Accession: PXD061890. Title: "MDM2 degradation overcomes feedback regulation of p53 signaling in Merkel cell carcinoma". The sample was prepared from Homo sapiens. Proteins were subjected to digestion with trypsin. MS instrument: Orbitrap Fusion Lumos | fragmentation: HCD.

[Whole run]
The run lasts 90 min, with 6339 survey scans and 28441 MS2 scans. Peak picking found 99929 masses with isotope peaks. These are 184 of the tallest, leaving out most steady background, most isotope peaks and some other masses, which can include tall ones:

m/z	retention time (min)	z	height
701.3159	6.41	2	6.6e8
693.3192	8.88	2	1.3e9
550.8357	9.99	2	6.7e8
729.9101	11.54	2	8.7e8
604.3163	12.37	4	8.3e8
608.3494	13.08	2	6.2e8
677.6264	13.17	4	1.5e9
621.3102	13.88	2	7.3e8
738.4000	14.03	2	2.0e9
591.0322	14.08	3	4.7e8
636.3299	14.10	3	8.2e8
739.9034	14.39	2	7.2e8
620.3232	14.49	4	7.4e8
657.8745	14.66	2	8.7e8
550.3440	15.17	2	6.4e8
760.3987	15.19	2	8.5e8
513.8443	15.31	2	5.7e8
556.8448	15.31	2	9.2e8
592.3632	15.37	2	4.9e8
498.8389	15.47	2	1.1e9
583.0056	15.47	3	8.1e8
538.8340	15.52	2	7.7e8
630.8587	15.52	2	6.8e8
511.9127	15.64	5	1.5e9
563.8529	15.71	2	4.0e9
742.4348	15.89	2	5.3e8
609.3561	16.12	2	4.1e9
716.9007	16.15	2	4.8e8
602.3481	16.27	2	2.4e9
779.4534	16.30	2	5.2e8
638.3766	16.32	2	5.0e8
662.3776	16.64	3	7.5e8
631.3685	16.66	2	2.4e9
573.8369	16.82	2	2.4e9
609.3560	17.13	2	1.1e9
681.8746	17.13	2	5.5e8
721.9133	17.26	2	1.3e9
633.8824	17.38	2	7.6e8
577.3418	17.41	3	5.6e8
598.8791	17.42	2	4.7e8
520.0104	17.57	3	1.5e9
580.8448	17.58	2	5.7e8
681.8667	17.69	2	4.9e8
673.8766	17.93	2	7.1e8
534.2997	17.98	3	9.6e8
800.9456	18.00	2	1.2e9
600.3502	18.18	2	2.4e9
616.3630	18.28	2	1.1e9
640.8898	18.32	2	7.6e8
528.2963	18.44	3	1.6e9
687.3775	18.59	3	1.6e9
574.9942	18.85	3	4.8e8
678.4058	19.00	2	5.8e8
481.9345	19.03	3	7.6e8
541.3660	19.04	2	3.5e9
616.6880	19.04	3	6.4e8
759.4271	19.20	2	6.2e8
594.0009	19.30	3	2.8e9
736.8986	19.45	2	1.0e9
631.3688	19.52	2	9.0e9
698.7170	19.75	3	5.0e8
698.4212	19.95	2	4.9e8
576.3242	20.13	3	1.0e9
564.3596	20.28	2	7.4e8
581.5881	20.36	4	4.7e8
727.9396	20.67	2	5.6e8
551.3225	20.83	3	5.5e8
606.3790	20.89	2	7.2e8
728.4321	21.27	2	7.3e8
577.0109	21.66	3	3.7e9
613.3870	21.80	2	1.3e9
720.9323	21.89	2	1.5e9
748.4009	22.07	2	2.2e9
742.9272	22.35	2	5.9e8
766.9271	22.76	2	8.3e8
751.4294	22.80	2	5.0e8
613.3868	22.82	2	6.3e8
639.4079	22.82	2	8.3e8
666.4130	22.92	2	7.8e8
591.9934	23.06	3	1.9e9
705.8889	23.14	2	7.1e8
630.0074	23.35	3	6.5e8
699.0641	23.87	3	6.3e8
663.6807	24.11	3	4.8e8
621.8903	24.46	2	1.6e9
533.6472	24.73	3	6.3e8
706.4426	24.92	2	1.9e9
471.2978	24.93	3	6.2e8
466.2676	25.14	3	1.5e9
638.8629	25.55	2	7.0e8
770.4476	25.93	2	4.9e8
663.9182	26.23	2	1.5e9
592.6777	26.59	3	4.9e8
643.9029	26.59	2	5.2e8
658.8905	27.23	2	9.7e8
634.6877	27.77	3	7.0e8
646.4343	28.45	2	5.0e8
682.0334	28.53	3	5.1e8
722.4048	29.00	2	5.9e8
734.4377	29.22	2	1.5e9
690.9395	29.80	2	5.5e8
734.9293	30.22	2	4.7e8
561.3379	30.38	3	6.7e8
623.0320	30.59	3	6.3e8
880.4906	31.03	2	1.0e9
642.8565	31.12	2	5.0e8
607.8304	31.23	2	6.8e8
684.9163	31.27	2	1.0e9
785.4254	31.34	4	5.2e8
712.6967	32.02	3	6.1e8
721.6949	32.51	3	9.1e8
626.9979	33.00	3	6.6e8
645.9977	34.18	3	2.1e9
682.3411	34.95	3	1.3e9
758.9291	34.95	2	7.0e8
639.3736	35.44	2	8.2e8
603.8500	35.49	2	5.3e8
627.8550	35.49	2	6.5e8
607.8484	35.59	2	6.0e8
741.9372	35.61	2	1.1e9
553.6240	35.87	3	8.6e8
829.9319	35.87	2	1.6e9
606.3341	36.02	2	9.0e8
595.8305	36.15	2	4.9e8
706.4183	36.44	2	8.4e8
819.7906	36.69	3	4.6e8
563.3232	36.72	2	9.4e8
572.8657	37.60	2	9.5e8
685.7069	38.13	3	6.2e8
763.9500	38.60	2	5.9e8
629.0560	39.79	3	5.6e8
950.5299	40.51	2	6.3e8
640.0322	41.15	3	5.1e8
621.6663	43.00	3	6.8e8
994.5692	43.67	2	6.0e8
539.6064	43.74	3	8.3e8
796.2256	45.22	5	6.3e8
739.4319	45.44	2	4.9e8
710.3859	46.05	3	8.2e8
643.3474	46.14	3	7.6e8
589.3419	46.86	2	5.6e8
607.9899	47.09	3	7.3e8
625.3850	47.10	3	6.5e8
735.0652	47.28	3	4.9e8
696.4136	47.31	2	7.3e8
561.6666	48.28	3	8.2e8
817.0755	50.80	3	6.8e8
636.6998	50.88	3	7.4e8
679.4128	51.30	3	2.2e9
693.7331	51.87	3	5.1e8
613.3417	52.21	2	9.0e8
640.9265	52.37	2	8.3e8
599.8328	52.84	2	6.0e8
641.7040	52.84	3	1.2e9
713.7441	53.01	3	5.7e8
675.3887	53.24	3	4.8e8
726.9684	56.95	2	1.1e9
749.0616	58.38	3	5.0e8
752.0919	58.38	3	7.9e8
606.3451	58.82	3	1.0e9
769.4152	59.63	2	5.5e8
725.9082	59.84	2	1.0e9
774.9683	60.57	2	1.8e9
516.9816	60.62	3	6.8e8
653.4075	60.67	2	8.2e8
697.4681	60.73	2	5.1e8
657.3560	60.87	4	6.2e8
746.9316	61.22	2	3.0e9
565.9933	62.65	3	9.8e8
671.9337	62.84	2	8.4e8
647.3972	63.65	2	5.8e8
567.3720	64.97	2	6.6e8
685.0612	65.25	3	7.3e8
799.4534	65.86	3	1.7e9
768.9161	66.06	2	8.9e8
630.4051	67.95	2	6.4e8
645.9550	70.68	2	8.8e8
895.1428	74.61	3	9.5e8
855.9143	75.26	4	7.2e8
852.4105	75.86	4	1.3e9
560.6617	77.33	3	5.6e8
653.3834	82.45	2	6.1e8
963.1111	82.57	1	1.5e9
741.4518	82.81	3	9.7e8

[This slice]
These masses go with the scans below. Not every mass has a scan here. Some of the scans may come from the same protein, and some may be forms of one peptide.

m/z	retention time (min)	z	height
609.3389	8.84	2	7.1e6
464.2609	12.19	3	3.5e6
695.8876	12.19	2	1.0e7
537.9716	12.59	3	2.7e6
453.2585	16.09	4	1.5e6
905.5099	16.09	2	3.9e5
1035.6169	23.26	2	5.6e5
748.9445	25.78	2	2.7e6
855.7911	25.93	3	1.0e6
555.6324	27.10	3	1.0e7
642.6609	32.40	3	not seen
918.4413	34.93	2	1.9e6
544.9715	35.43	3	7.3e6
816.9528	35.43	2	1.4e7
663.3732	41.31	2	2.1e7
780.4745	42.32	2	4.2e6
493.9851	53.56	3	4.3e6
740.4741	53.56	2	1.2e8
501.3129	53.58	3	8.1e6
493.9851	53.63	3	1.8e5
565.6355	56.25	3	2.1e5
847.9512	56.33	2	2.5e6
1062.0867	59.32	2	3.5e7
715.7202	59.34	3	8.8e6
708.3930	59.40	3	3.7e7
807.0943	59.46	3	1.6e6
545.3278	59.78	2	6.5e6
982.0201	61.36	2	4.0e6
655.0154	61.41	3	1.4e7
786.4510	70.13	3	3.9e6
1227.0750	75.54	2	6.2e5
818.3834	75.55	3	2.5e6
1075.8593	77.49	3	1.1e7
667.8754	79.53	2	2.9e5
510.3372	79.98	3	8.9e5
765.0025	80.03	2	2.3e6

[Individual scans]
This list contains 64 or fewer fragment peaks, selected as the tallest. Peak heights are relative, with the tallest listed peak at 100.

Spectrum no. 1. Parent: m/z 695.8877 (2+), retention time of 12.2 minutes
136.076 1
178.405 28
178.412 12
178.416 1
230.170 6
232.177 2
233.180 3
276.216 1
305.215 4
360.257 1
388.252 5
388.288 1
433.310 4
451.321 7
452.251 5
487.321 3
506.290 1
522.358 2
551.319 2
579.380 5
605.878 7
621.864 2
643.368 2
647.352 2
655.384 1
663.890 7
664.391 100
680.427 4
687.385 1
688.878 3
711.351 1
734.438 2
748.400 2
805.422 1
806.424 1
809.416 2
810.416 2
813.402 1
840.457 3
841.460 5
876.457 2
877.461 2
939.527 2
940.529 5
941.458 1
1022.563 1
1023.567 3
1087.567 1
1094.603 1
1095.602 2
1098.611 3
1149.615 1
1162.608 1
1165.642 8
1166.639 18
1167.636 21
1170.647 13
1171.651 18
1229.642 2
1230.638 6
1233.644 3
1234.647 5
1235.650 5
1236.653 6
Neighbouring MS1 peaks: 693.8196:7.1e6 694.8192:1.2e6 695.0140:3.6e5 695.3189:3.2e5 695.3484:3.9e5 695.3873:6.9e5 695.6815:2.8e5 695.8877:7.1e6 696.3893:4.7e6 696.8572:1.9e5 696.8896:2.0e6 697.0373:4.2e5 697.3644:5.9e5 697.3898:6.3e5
Putative peptide: [TMTpro]-M[Oxidation]VC[Carbamidomethyl]TGAK[TMTpro]
Probability correct: 0.90
Lower-ranked matches: none found
From: TATA-box-binding protein (TBP, P20226) (or a close relative)
Matched peaks:
305.215	intact tag
433.310	y1-18
451.321	y1
452.251	b1
487.321	b2-64
522.358	y2
551.319	b2
579.380	y3
647.352	b3-64
663.890	prec-64^2
680.427	y4
711.351	b3
748.400	b4-64
805.422	b5-64
840.457	y5
876.457	b6-64
939.527	y6

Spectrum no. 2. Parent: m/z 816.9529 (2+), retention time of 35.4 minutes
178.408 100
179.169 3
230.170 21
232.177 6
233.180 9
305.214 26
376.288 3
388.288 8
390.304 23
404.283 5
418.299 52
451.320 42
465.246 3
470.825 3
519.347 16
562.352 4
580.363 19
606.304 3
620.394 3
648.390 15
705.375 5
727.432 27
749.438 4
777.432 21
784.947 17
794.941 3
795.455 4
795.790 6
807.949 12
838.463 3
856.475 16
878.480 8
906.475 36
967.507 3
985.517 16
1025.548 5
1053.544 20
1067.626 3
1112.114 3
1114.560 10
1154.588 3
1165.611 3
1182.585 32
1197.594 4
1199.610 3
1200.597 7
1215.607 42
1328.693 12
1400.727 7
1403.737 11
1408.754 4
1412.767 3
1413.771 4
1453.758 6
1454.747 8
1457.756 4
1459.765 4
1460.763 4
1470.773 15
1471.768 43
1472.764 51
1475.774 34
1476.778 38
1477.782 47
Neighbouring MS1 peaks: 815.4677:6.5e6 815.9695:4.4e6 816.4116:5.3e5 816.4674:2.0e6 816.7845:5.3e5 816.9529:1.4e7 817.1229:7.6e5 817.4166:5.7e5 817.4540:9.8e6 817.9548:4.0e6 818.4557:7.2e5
Putative peptide: [TMTpro]-ITEEEFEK[TMTpro]
Probability correct: 0.99
Lower-ranked matches: none found
From: ATP-dependent RNA helicase DDX55 (DDX55, Q8NHQ9)
Matched peaks:
305.214	intact tag
390.304	a1
418.299	b1
451.320	y1
519.347	b2
562.352	y2-18
580.363	y2
620.394	a3
648.390	b3
727.432	y3
749.438	a4
777.432	b4
807.949	prec-18^2
838.463	y4-18
856.475	y4
878.480	a5
906.475	b5
967.507	y5-18
985.517	y5
1025.548	a6
1053.544	b6
1114.560	y6
1154.588	a7
1182.585	b7
1197.594	y7-18
1215.607	y7

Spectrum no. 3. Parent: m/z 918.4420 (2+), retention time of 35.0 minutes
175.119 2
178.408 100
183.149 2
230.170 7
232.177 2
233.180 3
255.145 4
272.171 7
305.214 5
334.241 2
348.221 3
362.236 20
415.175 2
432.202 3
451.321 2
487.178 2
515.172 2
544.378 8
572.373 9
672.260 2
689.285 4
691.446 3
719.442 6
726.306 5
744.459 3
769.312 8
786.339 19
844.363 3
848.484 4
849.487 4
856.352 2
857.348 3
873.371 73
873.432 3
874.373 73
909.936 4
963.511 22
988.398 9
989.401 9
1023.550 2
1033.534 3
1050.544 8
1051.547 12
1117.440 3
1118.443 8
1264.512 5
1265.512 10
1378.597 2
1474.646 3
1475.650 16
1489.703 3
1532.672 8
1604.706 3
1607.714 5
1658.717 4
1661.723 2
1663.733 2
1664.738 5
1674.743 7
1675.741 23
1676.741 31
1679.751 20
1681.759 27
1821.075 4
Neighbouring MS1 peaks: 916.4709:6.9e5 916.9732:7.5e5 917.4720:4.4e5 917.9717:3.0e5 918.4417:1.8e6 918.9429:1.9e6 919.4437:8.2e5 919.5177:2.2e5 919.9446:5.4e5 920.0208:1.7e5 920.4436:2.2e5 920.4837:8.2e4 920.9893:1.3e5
Putative peptide: [TMTpro]-GPLFEDSPPC[Carbamidomethyl]C[Carbamidomethyl]PR
Probability correct: 0.99
Lower-ranked matches: none found
From: Ribonuclease 3 (DROSHA, Q9NRR4)
Matched peaks:
175.119	y1
255.145	y2-17
272.171	y2
305.214	intact tag
334.241	a1
362.236	b1
415.175	y3-17
432.202	y3
515.172	internal-PPC[Carbamidomethyl]C[Carbamidomethyl]
544.378	a3
572.373	b3
672.260	y5-17
689.285	y5
691.446	a4
719.442	b4
769.312	y6-17
786.339	y6
848.484	b5
856.352	y7-17
873.371	y7
874.373	y7 13C
909.936	prec-17^2
963.511	b6
988.398	y8
989.401	y8 13C
1050.544	b7
1117.440	y9
1264.512	y10
1474.646	y12

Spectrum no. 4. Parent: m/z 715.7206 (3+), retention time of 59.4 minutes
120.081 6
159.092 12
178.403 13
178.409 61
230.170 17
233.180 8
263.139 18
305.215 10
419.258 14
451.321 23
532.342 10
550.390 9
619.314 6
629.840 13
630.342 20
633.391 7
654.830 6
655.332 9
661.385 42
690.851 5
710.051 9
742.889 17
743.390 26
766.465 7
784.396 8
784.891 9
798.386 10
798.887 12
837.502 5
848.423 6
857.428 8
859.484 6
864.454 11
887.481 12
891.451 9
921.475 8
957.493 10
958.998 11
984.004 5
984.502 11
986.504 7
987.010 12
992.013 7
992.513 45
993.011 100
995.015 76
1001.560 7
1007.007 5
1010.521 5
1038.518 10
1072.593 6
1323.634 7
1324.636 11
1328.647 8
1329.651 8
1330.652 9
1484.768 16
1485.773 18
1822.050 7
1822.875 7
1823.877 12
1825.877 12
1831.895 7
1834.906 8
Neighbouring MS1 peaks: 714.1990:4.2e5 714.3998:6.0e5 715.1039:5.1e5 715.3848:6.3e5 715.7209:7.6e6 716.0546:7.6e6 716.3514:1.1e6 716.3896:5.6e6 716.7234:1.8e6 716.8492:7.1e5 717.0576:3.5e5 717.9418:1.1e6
Putative peptide: unassigned

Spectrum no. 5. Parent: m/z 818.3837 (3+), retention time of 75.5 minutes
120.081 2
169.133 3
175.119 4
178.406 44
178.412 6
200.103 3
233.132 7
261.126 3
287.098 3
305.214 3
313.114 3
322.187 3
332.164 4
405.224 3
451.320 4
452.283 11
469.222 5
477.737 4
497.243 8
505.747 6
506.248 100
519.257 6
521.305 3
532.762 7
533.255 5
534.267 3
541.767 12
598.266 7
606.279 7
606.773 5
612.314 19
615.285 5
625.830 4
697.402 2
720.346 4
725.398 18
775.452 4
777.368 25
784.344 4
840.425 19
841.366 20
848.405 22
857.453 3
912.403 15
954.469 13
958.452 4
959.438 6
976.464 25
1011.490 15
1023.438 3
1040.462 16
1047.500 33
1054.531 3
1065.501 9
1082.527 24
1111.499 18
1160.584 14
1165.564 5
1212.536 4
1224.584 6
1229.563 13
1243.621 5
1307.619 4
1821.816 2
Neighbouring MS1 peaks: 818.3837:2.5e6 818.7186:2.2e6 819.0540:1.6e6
Putative peptide: [TMTpro]-FC[Carbamidomethyl]IDNGAM[Oxidation]IAQAGWEM[Oxidation]FR
Probability correct: 0.99
Lower-ranked matches: none found
From: tRNA N6-adenosine threonylcarbamoyltransferase (OSGEP, Q9NPF4)
Matched peaks:
120.081	imm F
175.119	y1
287.098	internal-DNG
305.214	intact tag
322.187	y2
332.164	internal-AM[Oxidation]I
405.224	y3-64
452.283	b1
469.222	y3
534.267	y4-64
598.266	y4
612.314	b2
697.402	a3
720.346	y5-64
725.398	b3
777.368	y6-64
784.344	y5
840.425	b4
841.366	y6
848.405	y7-64
912.403	y7
954.469	b5
976.464	y8-64
1011.490	b6
1023.438	y8-17
1040.462	y8
1047.500	y9-64
1054.531	a7
1065.501	b7-17
1082.527	b7
1111.499	y9
1160.584	y10-64
1165.564	b8-64
1212.536	b8-17
1224.584	y10
1229.563	b8
1307.619	y11-64

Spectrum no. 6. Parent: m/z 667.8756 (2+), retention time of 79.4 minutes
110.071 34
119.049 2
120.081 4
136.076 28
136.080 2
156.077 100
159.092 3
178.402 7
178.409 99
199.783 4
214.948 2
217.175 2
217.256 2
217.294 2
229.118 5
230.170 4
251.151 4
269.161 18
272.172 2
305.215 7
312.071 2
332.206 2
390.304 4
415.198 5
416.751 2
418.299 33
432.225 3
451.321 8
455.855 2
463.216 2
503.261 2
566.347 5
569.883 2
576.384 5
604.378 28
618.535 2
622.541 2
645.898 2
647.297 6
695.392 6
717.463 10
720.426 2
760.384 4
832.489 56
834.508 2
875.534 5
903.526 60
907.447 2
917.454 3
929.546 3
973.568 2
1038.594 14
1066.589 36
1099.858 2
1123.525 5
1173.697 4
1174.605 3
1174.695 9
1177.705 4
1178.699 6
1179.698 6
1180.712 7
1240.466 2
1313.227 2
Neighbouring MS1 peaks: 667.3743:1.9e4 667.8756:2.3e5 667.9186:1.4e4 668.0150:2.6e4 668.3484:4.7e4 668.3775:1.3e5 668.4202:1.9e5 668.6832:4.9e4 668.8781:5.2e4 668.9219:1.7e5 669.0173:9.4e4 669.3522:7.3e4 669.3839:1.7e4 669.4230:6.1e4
Putative peptide: [TMTpro]-LWLDAYLH
Probability correct: 0.90
Lower-ranked matches: [TMTpro]-IWLDAYLH (0.10)
From: Acyl-CoA 6-desaturase (FADS2, O95864) (or a close relative)
Matched peaks (top candidate):
110.071	imm H
136.076	imm Y
156.077	y1
159.092	imm W
229.118	internal-LD
251.151	y2-18
269.161	y2
305.215	intact tag
390.304	a1
415.198	internal-WLD
418.299	b1
432.225	y3
463.216	internal-LDAY
503.261	y4
576.384	a2
604.378	b2
717.463	b3
832.489	b4
875.534	a5
903.526	b5
917.454	y7
1038.594	a6
1066.589	b6

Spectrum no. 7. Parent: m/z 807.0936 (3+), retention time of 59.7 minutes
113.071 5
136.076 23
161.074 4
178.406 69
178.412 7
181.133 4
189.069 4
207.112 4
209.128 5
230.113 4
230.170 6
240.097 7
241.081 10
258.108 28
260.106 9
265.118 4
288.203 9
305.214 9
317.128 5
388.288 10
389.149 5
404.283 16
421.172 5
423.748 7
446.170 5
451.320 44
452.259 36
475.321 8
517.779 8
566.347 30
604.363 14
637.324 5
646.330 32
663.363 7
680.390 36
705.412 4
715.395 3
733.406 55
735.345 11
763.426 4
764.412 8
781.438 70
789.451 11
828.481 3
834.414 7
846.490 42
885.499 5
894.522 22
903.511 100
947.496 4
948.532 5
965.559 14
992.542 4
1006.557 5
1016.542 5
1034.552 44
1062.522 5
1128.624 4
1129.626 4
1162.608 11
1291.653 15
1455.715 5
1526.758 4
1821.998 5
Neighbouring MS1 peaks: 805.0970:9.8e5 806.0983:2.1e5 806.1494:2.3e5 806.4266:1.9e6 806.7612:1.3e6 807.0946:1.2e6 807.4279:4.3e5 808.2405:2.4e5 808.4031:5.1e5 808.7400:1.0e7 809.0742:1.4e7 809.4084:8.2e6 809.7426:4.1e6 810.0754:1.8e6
Putative peptide: [TMTpro]-VAEELGMQEYAITNDK[TMTpro]
Probability correct: 0.99
Lower-ranked matches: none found
From: Ribonuclease 3 (DROSHA, Q9NRR4)
Matched peaks:
136.076	imm Y
161.074	internal-GM-28
189.069	internal-GM
230.113	internal-QE-28
240.097	internal-QE-18
258.108	internal-QE
260.106	internal-MQ
305.214	intact tag
317.128	internal-GMQ
389.149	internal-MQE
404.283	b1
421.172	internal-QEY
446.170	internal-GMQE
451.320	y1
475.321	b2
566.347	y2
604.363	b3
663.363	y3-17
680.390	y3
705.412	a4
715.395	b4-18
733.406	b4
763.426	y4-18
764.412	y4-17
781.438	y4
828.481	b5-18
846.490	b5
885.499	b6-18
894.522	y5
903.511	b6
948.532	y6-17
965.559	y6
1006.557	a7
1016.542	b7-18
1034.552	b7
1128.624	y7
1129.626	y7 13C
1162.608	b8
1291.653	b9

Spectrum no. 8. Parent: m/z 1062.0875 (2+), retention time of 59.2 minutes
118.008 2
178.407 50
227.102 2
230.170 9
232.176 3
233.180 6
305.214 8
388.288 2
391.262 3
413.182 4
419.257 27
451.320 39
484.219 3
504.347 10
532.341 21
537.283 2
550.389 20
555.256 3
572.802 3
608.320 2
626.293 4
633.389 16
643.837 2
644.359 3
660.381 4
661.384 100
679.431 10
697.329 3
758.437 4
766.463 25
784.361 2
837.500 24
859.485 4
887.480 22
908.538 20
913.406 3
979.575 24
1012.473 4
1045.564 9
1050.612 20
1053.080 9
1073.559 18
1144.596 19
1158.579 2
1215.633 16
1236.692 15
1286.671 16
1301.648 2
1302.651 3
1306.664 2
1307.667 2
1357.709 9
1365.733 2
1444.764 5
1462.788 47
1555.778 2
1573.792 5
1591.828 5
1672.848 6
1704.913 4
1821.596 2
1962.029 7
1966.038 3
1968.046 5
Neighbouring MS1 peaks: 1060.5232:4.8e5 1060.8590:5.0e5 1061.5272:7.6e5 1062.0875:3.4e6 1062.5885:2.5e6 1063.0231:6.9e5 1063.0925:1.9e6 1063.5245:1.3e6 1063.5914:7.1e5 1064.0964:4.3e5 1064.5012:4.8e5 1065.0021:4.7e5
Putative peptide: [TMTpro]-NLEPEWAAAASEVK[TMTpro]
Probability correct: 0.99
Lower-ranked matches: none found
From: Protein disulfide-isomerase A6 (PDIA6, Q15084)
Matched peaks:
227.102	internal-EP
305.214	intact tag
391.262	a1
413.182	internal-PEW
419.257	b1
451.320	y1
484.219	internal-PEWA
504.347	a2
532.341	b2
550.389	y2
555.256	internal-PEWAA
626.293	internal-PEWAAA
633.389	a3
644.359	b3-17
661.384	b3
679.431	y3
758.437	b4
766.463	y4
837.500	y5
859.485	a5
887.480	b5
908.538	y6
979.575	y7
1045.564	a6
1050.612	y8
1053.080	prec-18^2
1073.559	b6
1144.596	b7
1215.633	b8
1236.692	y9
1286.671	b9
1357.709	b10
1365.733	y10
1462.788	y11
1555.778	b12-18
1573.792	b12
1591.828	y12
1672.848	b13
1704.913	y13

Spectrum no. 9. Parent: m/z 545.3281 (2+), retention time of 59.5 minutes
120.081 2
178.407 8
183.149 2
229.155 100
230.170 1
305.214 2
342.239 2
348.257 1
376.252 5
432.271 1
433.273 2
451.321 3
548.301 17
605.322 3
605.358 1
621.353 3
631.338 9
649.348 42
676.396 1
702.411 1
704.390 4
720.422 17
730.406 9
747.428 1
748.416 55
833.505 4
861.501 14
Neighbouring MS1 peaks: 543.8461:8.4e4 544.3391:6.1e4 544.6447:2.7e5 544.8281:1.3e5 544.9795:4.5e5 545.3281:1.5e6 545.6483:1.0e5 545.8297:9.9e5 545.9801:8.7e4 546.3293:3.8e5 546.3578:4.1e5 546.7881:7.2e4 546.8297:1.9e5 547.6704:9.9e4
Putative peptide: [TMTpro]-AGDTVIPL
Probability correct: 0.99
Lower-ranked matches: none found
From: Alcohol dehydrogenase class-3 (ADH5, P11766)
Matched peaks:
229.155	y2
305.214	intact tag
342.239	y3
348.257	a1
376.252	b1
433.273	b2
548.301	b3
621.353	a4
631.338	b4-18
649.348	b4
720.422	a5
730.406	b5-18
748.416	b5
833.505	a6
861.501	b6

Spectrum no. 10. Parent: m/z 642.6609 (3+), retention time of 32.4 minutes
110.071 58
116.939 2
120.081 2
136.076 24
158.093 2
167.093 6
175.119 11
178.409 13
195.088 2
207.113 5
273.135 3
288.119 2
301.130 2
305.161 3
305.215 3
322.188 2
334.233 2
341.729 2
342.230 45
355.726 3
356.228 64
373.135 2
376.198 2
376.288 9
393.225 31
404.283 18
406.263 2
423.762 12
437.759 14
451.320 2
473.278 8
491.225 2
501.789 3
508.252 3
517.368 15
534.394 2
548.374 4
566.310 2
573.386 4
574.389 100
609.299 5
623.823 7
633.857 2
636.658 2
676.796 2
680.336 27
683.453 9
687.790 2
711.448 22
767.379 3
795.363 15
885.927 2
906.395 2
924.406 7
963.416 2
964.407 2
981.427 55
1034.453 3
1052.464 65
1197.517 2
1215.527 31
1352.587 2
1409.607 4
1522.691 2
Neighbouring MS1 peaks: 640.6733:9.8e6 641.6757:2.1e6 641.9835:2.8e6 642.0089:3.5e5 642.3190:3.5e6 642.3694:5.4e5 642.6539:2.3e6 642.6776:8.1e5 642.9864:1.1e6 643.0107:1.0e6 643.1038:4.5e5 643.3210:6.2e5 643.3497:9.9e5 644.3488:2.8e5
Putative peptide: [TMTpro]-VIGHYAGEDATDAFR
Probability correct: 0.99
Lower-ranked matches: none found
From: Acyl-CoA 6-desaturase (FADS2, O95864)
Matched peaks:
110.071	imm H
120.081	imm F
136.076	imm Y
158.093	y1-17
167.093	internal-GH-28
175.119	y1
195.088	internal-GH
273.135	internal-HY-28
288.119	internal-DAT
301.130	internal-HY
305.161	y2-17
305.215	intact tag
322.188	y2
356.228	b4^2
373.135	internal-AGED
376.198	y3-17
376.288	a1
393.225	y3
404.283	b1
437.759	b5^2
473.278	b6^2
501.789	b7^2
508.252	y4
517.368	b2
566.310	b8^2
574.389	b3
609.299	y5
623.823	b9^2
636.658	prec-18^3
676.796	y12^2
680.336	y6
683.453	a4
711.448	b4
767.379	b12^2
795.363	y7
906.395	y8-18
924.406	y8
963.416	y9-18
964.407	y9-17
981.427	y9
1034.453	y10-18
1052.464	y10
1197.517	y11-18
1215.527	y11
1352.587	y12
1409.607	y13
1522.691	y14

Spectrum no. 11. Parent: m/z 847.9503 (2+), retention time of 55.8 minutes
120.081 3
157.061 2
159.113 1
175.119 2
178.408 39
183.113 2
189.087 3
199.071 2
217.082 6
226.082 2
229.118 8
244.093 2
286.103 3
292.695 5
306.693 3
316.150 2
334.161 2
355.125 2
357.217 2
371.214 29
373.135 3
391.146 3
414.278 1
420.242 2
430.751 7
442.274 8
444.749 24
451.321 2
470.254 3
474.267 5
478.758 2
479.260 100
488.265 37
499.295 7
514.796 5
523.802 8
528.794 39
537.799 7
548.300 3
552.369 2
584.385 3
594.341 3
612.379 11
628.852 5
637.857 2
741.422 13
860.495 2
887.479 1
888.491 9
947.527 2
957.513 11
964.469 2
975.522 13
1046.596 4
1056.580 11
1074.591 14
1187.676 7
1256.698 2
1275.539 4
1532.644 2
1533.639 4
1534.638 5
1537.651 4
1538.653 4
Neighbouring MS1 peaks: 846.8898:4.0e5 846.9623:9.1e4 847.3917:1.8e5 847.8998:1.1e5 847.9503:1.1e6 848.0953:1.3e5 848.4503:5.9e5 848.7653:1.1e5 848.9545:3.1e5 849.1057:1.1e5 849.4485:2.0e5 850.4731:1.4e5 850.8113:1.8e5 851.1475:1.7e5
Putative peptide: [TMTpro]-HGIEFSVISSSEV
Probability correct: 0.99
Lower-ranked matches: none found
From: Saccharopine dehydrogenase-like oxidoreductase (SCCPDH, Q8NBX0)
Matched peaks:
120.081	imm F
189.087	internal-SE-28
199.071	internal-SE-18
217.082	internal-SE
229.118	y2-18
316.150	y3-18
334.161	y3
391.146	internal-SSSE
414.278	a1
442.274	b1
479.260	b6-18^2
488.265	b6^2
499.295	b2
528.794	b7-18^2
537.799	b7^2
584.385	a3
594.341	b8^2
612.379	b3
628.852	b9-18^2
637.857	b9^2
741.422	b4
860.495	a5
888.491	b5
947.527	a6
957.513	b6-18
975.522	b6
1046.596	a7
1056.580	b7-18
1074.591	b7
1187.676	b8
1256.698	b9-18

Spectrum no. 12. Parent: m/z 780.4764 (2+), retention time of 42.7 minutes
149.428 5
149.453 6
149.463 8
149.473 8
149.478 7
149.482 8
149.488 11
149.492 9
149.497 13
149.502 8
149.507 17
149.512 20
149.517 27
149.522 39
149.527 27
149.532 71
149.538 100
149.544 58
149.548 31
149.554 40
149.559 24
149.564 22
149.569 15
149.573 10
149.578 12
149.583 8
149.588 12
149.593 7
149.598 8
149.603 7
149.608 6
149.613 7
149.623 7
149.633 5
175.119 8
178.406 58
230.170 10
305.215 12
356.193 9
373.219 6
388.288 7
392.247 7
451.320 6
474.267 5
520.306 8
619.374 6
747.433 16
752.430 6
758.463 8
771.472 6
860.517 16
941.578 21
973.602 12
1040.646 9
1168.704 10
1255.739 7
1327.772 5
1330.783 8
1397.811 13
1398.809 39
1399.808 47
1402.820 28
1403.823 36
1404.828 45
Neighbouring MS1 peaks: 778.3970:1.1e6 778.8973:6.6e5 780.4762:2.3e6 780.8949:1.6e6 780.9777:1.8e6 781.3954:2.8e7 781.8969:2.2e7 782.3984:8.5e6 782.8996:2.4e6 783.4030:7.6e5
Putative peptide: [TMTpro]-SQVGAIIITPTR
Probability correct: 0.90
Lower-ranked matches: none found
From: ATP-dependent RNA helicase DDX55 (DDX55, Q8NHQ9)
Matched peaks:
175.119	y1
305.215	intact tag
356.193	y3-17
373.219	y3
392.247	b1
474.267	y4
520.306	b2
619.374	b3
747.433	b5
771.472	prec-18^2
860.517	b6
941.578	y9
973.602	b7
1040.646	y10
1168.704	y11

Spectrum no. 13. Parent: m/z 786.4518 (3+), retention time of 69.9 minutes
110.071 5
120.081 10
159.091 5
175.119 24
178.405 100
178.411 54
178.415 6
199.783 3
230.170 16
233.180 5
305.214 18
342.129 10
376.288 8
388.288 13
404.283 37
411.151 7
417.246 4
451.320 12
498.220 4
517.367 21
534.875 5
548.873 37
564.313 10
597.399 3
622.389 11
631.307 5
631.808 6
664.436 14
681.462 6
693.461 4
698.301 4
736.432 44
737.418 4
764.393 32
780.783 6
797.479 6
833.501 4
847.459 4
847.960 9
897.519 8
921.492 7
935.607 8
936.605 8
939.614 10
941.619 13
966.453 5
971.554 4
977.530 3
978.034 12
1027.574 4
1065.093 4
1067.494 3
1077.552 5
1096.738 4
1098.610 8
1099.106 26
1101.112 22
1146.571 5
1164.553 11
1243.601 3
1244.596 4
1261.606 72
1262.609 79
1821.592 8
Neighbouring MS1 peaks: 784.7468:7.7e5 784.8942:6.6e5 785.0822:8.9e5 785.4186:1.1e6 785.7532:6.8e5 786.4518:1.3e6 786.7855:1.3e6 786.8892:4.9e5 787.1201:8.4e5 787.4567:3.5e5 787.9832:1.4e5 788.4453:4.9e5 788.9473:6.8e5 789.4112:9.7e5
Putative peptide: [TMTpro]-VLFK[TMTpro]PPTSDAEFLER
Probability correct: 0.99
Lower-ranked matches: none found
From: Paraneoplastic antigen Ma1 (PNMA1, Q8ND90)
Matched peaks:
120.081	imm F
175.119	y1
305.214	intact tag
376.288	a1
404.283	b1
417.246	y3
498.220	internal-PPTSD
517.367	b2
548.873	b4^2
564.313	y4
597.399	b5^2
631.307	y11^2
631.808	y11^2 13C
664.436	b3
693.461	internal-LFK[TMTpro]
764.393	y6
797.479	b9^2
847.459	y12^2
897.519	b11^2
966.453	y8
977.530	y14^2
1067.494	y9
1096.738	b4
1164.553	y10
1243.601	y11-18
1244.596	y11-18 13C
1261.606	y11
1262.609	y11 13C

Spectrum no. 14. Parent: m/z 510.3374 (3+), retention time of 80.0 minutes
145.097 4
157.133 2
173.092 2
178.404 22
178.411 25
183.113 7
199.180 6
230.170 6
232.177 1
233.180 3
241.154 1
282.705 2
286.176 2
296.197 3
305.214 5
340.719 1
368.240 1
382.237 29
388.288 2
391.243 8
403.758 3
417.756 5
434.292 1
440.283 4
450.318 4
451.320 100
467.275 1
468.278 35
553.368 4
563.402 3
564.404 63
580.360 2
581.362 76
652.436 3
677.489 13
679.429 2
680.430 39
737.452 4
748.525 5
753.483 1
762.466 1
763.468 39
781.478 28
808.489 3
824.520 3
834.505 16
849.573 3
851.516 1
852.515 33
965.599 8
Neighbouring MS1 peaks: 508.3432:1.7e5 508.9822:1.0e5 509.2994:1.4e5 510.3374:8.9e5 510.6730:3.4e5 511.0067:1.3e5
Putative peptide: [TMTpro]-YLVTALIK[TMTpro]
Probability correct: 0.99
Lower-ranked matches: none found
From: Chromosome transmission fidelity protein 8 homolog (CHTF8, P0CG13)
Matched peaks:
145.097	internal-TA-28
173.092	internal-TA
282.705	y2^2
286.176	internal-TAL
305.214	intact tag
434.292	y1-17
440.283	a1
451.320	y1
468.278	b1
553.368	a2
564.404	y2
581.362	b2
652.436	a3
677.489	y3
680.430	b3
748.525	y4
753.483	a4
763.468	b4-18
781.478	b4
824.520	a5
834.505	b5-18
849.573	y5
852.515	b5
965.599	b6

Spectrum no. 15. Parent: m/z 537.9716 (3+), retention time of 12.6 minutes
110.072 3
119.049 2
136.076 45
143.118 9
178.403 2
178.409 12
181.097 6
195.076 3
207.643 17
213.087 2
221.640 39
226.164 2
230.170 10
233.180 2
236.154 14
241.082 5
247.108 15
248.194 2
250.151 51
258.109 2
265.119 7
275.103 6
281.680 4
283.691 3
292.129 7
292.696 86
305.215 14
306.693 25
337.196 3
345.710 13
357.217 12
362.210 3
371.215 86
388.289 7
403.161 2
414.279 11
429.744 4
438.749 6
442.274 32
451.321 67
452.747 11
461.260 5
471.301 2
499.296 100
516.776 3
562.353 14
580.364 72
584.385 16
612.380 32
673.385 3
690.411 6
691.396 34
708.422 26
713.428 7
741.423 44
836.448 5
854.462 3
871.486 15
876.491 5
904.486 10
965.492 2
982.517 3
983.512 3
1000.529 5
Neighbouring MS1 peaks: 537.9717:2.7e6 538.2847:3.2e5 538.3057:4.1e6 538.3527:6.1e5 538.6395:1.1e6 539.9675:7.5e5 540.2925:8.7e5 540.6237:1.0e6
Putative peptide: [TMTpro]-HGIEYQEK[TMTpro]
Probability correct: 0.99
Lower-ranked matches: none found
From: Acyl-CoA 6-desaturase (FADS2, O95864)
Matched peaks:
110.072	imm H
136.076	imm Y
221.640	b1^2
226.164	y1^2
250.151	b2^2
258.109	internal-QE
281.680	y2-18^2
292.129	internal-YQ
305.215	intact tag
306.693	b3^2
345.710	y3-18^2
362.210	b4-18^2
371.215	b4^2
414.279	a1
442.274	b1
451.321	y1
452.747	b5^2
471.301	a2
499.296	b2
516.776	b6^2
562.353	y2-18
580.364	y2
584.385	a3
612.380	b3
690.411	y3-18
691.396	y3-17
708.422	y3
713.428	a4
741.423	b4
854.462	y4-17
871.486	y4
876.491	a5
904.486	b5
982.517	y5-18
983.512	y5-18 13C
1000.529	y5

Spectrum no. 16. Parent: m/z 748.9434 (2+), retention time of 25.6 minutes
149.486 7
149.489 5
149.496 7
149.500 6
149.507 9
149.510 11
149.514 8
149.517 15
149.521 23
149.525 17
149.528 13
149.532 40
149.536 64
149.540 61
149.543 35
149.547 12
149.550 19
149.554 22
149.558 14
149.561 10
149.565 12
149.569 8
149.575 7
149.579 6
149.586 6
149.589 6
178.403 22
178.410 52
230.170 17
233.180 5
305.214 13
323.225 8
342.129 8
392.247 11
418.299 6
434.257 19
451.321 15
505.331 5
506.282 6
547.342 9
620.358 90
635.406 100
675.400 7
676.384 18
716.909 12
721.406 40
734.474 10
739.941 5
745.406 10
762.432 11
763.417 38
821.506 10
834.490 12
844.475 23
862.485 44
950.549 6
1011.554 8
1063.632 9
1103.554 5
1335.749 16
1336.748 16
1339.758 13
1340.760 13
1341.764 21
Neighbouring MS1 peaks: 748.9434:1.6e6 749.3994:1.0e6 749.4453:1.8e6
Putative peptide: [TMTpro]-ELESVPSK[TMTpro]
Probability correct: 0.99
Lower-ranked matches: none found
From: Microtubule cross-linking factor 3 (MTCL3, Q5TF21)
Matched peaks:
305.214	intact tag
434.257	b1
451.321	y1
547.342	b2
635.406	y3
676.384	b3
734.474	y4
739.941	prec-18^2
745.406	b4-18
763.417	b4
821.506	y5
834.490	a5
844.475	b5-18
862.485	b5
950.549	y6
1063.632	y7

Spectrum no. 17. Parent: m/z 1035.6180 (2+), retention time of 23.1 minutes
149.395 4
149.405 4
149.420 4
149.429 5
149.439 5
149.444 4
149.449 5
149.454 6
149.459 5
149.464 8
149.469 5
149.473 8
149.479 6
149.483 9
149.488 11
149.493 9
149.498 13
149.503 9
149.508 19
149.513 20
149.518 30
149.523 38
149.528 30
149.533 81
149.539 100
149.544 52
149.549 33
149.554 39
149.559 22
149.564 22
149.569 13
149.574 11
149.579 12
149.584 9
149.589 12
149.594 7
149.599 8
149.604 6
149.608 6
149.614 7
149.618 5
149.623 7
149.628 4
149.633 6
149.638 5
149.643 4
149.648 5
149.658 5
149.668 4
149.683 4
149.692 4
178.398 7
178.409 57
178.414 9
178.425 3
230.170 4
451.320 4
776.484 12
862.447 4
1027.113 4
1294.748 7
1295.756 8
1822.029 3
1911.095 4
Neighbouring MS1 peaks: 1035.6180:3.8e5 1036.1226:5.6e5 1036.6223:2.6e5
Putative peptide: [TMTpro]-EEAEVK[TMTpro]PEVK[TMTpro]
Probability correct: 0.90
Lower-ranked matches: none found
From: Eukaryotic translation initiation factor 3 subunit J (EIF3J, O75822)
Matched peaks:
451.320	y1
776.484	y4
862.447	b5
1027.113	prec-17^2
1294.748	b6
1295.756	b6 13C

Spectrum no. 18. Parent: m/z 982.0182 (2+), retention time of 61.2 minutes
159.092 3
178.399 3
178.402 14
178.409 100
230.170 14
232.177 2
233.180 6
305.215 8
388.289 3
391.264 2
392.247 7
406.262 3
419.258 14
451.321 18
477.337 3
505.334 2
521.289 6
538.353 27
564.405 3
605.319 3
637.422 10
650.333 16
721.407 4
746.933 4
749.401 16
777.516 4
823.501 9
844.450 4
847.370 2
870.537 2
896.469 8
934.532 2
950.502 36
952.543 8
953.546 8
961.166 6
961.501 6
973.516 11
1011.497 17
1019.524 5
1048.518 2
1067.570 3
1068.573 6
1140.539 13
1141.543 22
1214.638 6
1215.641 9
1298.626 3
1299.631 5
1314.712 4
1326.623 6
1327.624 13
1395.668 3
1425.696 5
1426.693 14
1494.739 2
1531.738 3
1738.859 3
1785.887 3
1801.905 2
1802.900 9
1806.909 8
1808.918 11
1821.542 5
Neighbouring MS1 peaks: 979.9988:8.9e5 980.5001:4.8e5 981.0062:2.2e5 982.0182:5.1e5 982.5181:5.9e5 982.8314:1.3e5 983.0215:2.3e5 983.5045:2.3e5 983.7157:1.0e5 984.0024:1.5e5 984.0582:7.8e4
Putative peptide: [TMTpro]-SEEVFDEWVSK[TMTpro]
Probability correct: 0.99
Lower-ranked matches: none found
From: Oxysterol-binding protein-related protein 3 (OSBPL3, Q9H4L5)
Matched peaks:
159.092	imm W
305.215	intact tag
392.247	b1
451.321	y1
521.289	b2
538.353	y2
637.422	y3
650.333	b3
721.407	a4
749.401	b4
823.501	y4
896.469	b5
934.532	y5-18
952.543	y5
953.546	y5 13C
973.516	prec-17^2
1011.497	b6
1067.570	y6
1140.539	b7
1214.638	y7
1298.626	a8
1326.623	b8
1425.696	b9

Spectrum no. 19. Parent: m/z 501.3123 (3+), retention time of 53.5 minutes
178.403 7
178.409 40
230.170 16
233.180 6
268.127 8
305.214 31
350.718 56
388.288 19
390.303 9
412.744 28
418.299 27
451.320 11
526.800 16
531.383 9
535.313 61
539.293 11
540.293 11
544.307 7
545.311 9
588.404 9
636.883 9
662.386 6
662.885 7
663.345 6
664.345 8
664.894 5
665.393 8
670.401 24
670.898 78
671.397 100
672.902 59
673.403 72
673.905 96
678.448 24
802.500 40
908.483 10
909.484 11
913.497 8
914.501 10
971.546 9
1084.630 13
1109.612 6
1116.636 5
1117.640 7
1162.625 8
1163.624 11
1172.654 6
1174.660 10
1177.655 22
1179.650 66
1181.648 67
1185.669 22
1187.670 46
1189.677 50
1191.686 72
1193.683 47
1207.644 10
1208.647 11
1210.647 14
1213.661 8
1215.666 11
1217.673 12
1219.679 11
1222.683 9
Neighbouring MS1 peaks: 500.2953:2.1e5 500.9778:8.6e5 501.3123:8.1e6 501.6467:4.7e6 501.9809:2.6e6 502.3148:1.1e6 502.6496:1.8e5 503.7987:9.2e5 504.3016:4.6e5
Putative peptide: [TMTpro]-IIGVDINK[TMTpro] + a sodium ion in place of a proton (+21.982 Da) (site open)
Probability correct: 0.40
Lower-ranked matches: none found
From: Alcohol dehydrogenase class-3 (ADH5, P11766), if the peptide is right
Matched peaks:
305.214	intact tag
390.303	a1
418.299	b1
451.320	y1
531.383	b2
588.404	b3
678.448	y3
971.546	y6
1084.630	y7

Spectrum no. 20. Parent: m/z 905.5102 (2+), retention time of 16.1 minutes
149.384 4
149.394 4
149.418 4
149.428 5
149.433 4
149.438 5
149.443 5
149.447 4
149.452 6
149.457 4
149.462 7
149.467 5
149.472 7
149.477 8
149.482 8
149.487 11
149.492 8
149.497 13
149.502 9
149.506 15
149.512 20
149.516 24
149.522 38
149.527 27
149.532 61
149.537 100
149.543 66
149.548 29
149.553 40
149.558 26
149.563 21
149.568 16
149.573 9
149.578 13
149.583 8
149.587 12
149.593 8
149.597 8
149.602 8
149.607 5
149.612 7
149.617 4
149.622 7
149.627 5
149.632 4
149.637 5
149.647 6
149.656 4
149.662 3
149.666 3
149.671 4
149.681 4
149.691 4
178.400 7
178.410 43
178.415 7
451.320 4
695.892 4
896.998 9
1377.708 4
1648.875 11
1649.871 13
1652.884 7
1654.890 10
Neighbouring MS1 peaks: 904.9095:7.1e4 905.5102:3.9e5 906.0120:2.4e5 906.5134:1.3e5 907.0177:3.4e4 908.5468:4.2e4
Putative peptide: [TMTpro]-DRFEHELQK[TMTpro]
Probability correct: 0.90
Lower-ranked matches: none found
From: Microtubule cross-linking factor 3 (MTCL3, Q5TF21)
Matched peaks:
451.320	y1
695.892	y8^2
896.998	prec-17^2

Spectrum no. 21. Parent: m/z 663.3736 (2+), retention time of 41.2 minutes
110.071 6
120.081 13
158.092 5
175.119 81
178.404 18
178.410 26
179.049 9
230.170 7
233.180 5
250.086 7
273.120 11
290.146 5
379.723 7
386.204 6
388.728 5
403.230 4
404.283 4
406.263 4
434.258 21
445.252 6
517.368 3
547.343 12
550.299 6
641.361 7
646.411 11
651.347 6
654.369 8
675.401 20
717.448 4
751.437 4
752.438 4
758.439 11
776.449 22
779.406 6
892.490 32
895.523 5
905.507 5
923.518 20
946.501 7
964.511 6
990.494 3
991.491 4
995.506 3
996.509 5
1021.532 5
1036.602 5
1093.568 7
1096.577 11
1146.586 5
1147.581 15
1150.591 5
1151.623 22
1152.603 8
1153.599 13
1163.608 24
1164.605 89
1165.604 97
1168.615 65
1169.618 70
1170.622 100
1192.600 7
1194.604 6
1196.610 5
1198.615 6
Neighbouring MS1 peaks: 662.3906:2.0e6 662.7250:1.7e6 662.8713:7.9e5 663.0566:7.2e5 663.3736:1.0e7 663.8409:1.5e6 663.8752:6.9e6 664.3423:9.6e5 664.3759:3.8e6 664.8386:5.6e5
Putative peptide: [TMTpro]-ELQTFIDR
Probability correct: 0.99
Lower-ranked matches: none found
From: Microtubule cross-linking factor 3 (MTCL3, Q5TF21)
Matched peaks:
120.081	imm F
158.092	y1-17
175.119	y1
273.120	y2-17
290.146	y2
386.204	y3-17
403.230	y3
406.263	a1
434.258	b1
547.343	b2
550.299	y4
651.347	y5
654.369	prec-18^2
675.401	b3
758.439	b4-18
776.449	b4
779.406	y6
892.490	y7
895.523	a5
905.507	b5-18
923.518	b5
1036.602	b6
1151.623	b7

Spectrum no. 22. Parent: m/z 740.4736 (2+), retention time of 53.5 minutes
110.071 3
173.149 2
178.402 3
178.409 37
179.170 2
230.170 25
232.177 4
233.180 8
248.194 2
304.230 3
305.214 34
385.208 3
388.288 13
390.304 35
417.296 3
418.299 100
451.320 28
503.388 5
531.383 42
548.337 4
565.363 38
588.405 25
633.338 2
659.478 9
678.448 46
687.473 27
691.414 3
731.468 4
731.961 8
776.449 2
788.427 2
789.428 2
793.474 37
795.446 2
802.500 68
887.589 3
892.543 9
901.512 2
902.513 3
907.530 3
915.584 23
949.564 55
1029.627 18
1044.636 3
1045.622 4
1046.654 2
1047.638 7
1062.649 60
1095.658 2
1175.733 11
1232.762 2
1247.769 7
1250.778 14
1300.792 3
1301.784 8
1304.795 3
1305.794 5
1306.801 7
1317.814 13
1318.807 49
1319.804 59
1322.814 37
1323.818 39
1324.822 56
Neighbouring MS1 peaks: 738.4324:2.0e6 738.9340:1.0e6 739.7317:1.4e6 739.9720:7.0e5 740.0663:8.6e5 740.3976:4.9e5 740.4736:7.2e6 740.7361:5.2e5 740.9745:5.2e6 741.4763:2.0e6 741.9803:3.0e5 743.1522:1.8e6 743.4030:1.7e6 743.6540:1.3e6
Putative peptide: [TMTpro]-IIGVDINK[TMTpro]
Probability correct: 0.99
Lower-ranked matches: none found
From: Alcohol dehydrogenase class-3 (ADH5, P11766)
Matched peaks:
305.214	intact tag
385.208	internal-IGVD
390.304	a1
418.299	b1
451.320	y1
503.388	a2
531.383	b2
548.337	y2-17
565.363	y2
588.405	b3
659.478	a4
678.448	y3
687.473	b4
731.468	prec-18^2
731.961	prec-17^2
776.449	y4-17
793.474	y4
802.500	b5
887.589	a6
892.543	y5
915.584	b6
949.564	y6
1029.627	b7
1044.636	y7-18
1045.622	y7-17
1062.649	y7

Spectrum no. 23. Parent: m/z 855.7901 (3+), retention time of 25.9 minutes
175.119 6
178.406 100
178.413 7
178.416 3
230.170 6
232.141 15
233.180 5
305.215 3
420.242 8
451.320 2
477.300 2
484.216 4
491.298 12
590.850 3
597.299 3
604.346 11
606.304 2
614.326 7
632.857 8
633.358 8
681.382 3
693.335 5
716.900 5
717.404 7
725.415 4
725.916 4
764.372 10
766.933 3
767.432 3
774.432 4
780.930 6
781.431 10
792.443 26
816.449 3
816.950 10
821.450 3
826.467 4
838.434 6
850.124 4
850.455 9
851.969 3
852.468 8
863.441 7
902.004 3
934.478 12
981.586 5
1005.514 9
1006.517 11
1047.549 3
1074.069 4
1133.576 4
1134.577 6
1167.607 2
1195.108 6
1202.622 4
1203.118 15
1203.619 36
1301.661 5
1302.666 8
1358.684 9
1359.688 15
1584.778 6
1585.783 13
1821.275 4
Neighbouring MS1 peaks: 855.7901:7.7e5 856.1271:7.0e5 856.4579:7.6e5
Putative peptide: [TMTpro]-DK[TMTpro]EPEGPAQAAVASGC[Carbamidomethyl]LTR
Probability correct: 0.99
Lower-ranked matches: none found
From: Histone-lysine N-methyltransferase KMT5B (KMT5B, Q4FZB7)
Matched peaks:
175.119	y1
305.215	intact tag
420.242	b1
491.298	b3^2
604.346	b5^2
606.304	y5
632.857	b6^2
633.358	b6^2 13C
681.382	b7^2
693.335	y6
716.900	b8^2
717.404	b8^2 13C
764.372	y7
780.930	b9^2
781.431	b9^2 13C
816.449	b10^2
850.124	prec-17^3
850.455	prec-17^3 13C
851.969	b11^2
863.441	y8
934.478	y9
981.586	b3
1005.514	y10
1133.576	y11
1301.661	y13
1302.666	y13 13C
1358.684	y14
1584.778	y16

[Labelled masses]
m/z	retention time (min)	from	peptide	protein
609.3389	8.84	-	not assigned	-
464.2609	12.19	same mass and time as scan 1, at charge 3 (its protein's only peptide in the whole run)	[TMTpro]-M[Oxidation]VC[Carbamidomethyl]TGAK[TMTpro]	TBP (or a close relative) (rests on one peptide)
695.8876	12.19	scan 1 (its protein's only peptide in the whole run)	[TMTpro]-M[Oxidation]VC[Carbamidomethyl]TGAK[TMTpro]	TBP (or a close relative) (rests on one peptide)
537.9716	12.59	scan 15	[TMTpro]-HGIEYQEK[TMTpro]	FADS2
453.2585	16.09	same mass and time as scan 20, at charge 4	[TMTpro]-DRFEHELQK[TMTpro]	MTCL3
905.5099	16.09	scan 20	[TMTpro]-DRFEHELQK[TMTpro]	MTCL3
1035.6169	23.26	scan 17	[TMTpro]-EEAEVK[TMTpro]PEVK[TMTpro]	EIF3J
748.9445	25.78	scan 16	[TMTpro]-ELESVPSK[TMTpro]	MTCL3
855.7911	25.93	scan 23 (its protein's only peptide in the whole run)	[TMTpro]-DK[TMTpro]EPEGPAQAAVASGC[Carbamidomethyl]LTR	KMT5B (rests on one peptide)
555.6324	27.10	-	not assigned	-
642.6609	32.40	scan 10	[TMTpro]-VIGHYAGEDATDAFR	FADS2
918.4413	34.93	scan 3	[TMTpro]-GPLFEDSPPC[Carbamidomethyl]C[Carbamidomethyl]PR	DROSHA
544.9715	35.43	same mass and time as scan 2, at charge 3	[TMTpro]-ITEEEFEK[TMTpro]	DDX55
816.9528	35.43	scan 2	[TMTpro]-ITEEEFEK[TMTpro]	DDX55
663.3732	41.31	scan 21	[TMTpro]-ELQTFIDR	MTCL3
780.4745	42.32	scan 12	[TMTpro]-SQVGAIIITPTR	DDX55
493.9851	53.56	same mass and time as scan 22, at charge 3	[TMTpro]-IIGVDINK[TMTpro]	ADH5
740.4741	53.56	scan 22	[TMTpro]-IIGVDINK[TMTpro]	ADH5
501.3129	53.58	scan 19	[TMTpro]-IIGVDINK[TMTpro], carrying a sodium ion in place of a proton (+21.982 Da) at an undetermined site (only a guess)	ADH5, if the peptide is right
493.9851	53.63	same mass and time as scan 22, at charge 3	[TMTpro]-IIGVDINK[TMTpro]	ADH5
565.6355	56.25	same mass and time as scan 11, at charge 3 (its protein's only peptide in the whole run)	[TMTpro]-HGIEFSVISSSEV	SCCPDH (rests on one peptide)
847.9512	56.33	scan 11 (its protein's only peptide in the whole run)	[TMTpro]-HGIEFSVISSSEV	SCCPDH (rests on one peptide)
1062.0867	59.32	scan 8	[TMTpro]-NLEPEWAAAASEVK[TMTpro]	PDIA6
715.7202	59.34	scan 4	not assigned	-
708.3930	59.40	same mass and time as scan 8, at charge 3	[TMTpro]-NLEPEWAAAASEVK[TMTpro]	PDIA6
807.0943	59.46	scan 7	[TMTpro]-VAEELGMQEYAITNDK[TMTpro]	DROSHA
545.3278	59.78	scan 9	[TMTpro]-AGDTVIPL	ADH5
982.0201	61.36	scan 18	[TMTpro]-SEEVFDEWVSK[TMTpro]	OSBPL3
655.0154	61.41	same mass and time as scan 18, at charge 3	[TMTpro]-SEEVFDEWVSK[TMTpro]	OSBPL3
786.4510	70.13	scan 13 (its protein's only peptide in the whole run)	[TMTpro]-VLFK[TMTpro]PPTSDAEFLER	PNMA1 (rests on one peptide)
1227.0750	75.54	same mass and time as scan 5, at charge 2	[TMTpro]-FC[Carbamidomethyl]IDNGAM[Oxidation]IAQAGWEM[Oxidation]FR	OSGEP
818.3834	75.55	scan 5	[TMTpro]-FC[Carbamidomethyl]IDNGAM[Oxidation]IAQAGWEM[Oxidation]FR	OSGEP
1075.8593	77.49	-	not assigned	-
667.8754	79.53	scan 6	[TMTpro]-LWLDAYLH	FADS2 (or a close relative)
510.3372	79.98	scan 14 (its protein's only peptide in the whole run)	[TMTpro]-YLVTALIK[TMTpro]	CHTF8 (rests on one peptide)
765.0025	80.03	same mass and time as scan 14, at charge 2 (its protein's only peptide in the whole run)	[TMTpro]-YLVTALIK[TMTpro]	CHTF8 (rests on one peptide)

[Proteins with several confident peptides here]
- Scans 2 and 12: 2 peptides of ATP-dependent RNA helicase DDX55 (DDX55, Q8NHQ9). These scans cover residues 81-92 and 569-576 of its 600 residues.
- Scans 3 and 7: 2 peptides of Ribonuclease 3 (DROSHA, Q9NRR4). These scans cover residues 666-678 and 1190-1205 of its 1374 residues.
- Scans 6, 10 and 15: 3 peptides of Acyl-CoA 6-desaturase (FADS2, O95864). These scans cover residues 59-73, 410-417 and 436-443 of its 444 residues. 1 of the peptides could also come from a close relative.
- Scans 9 and 22: 2 peptides of Alcohol dehydrogenase class-3 (ADH5, P11766). These scans cover residues 85-92 and 219-226 of its 374 residues. Scan 19 may belong here too.
- Scans 16, 20 and 21: 3 peptides of Microtubule cross-linking factor 3 (MTCL3, Q5TF21). These scans cover residues 149-156, 551-559 and 884-891 of its 947 residues.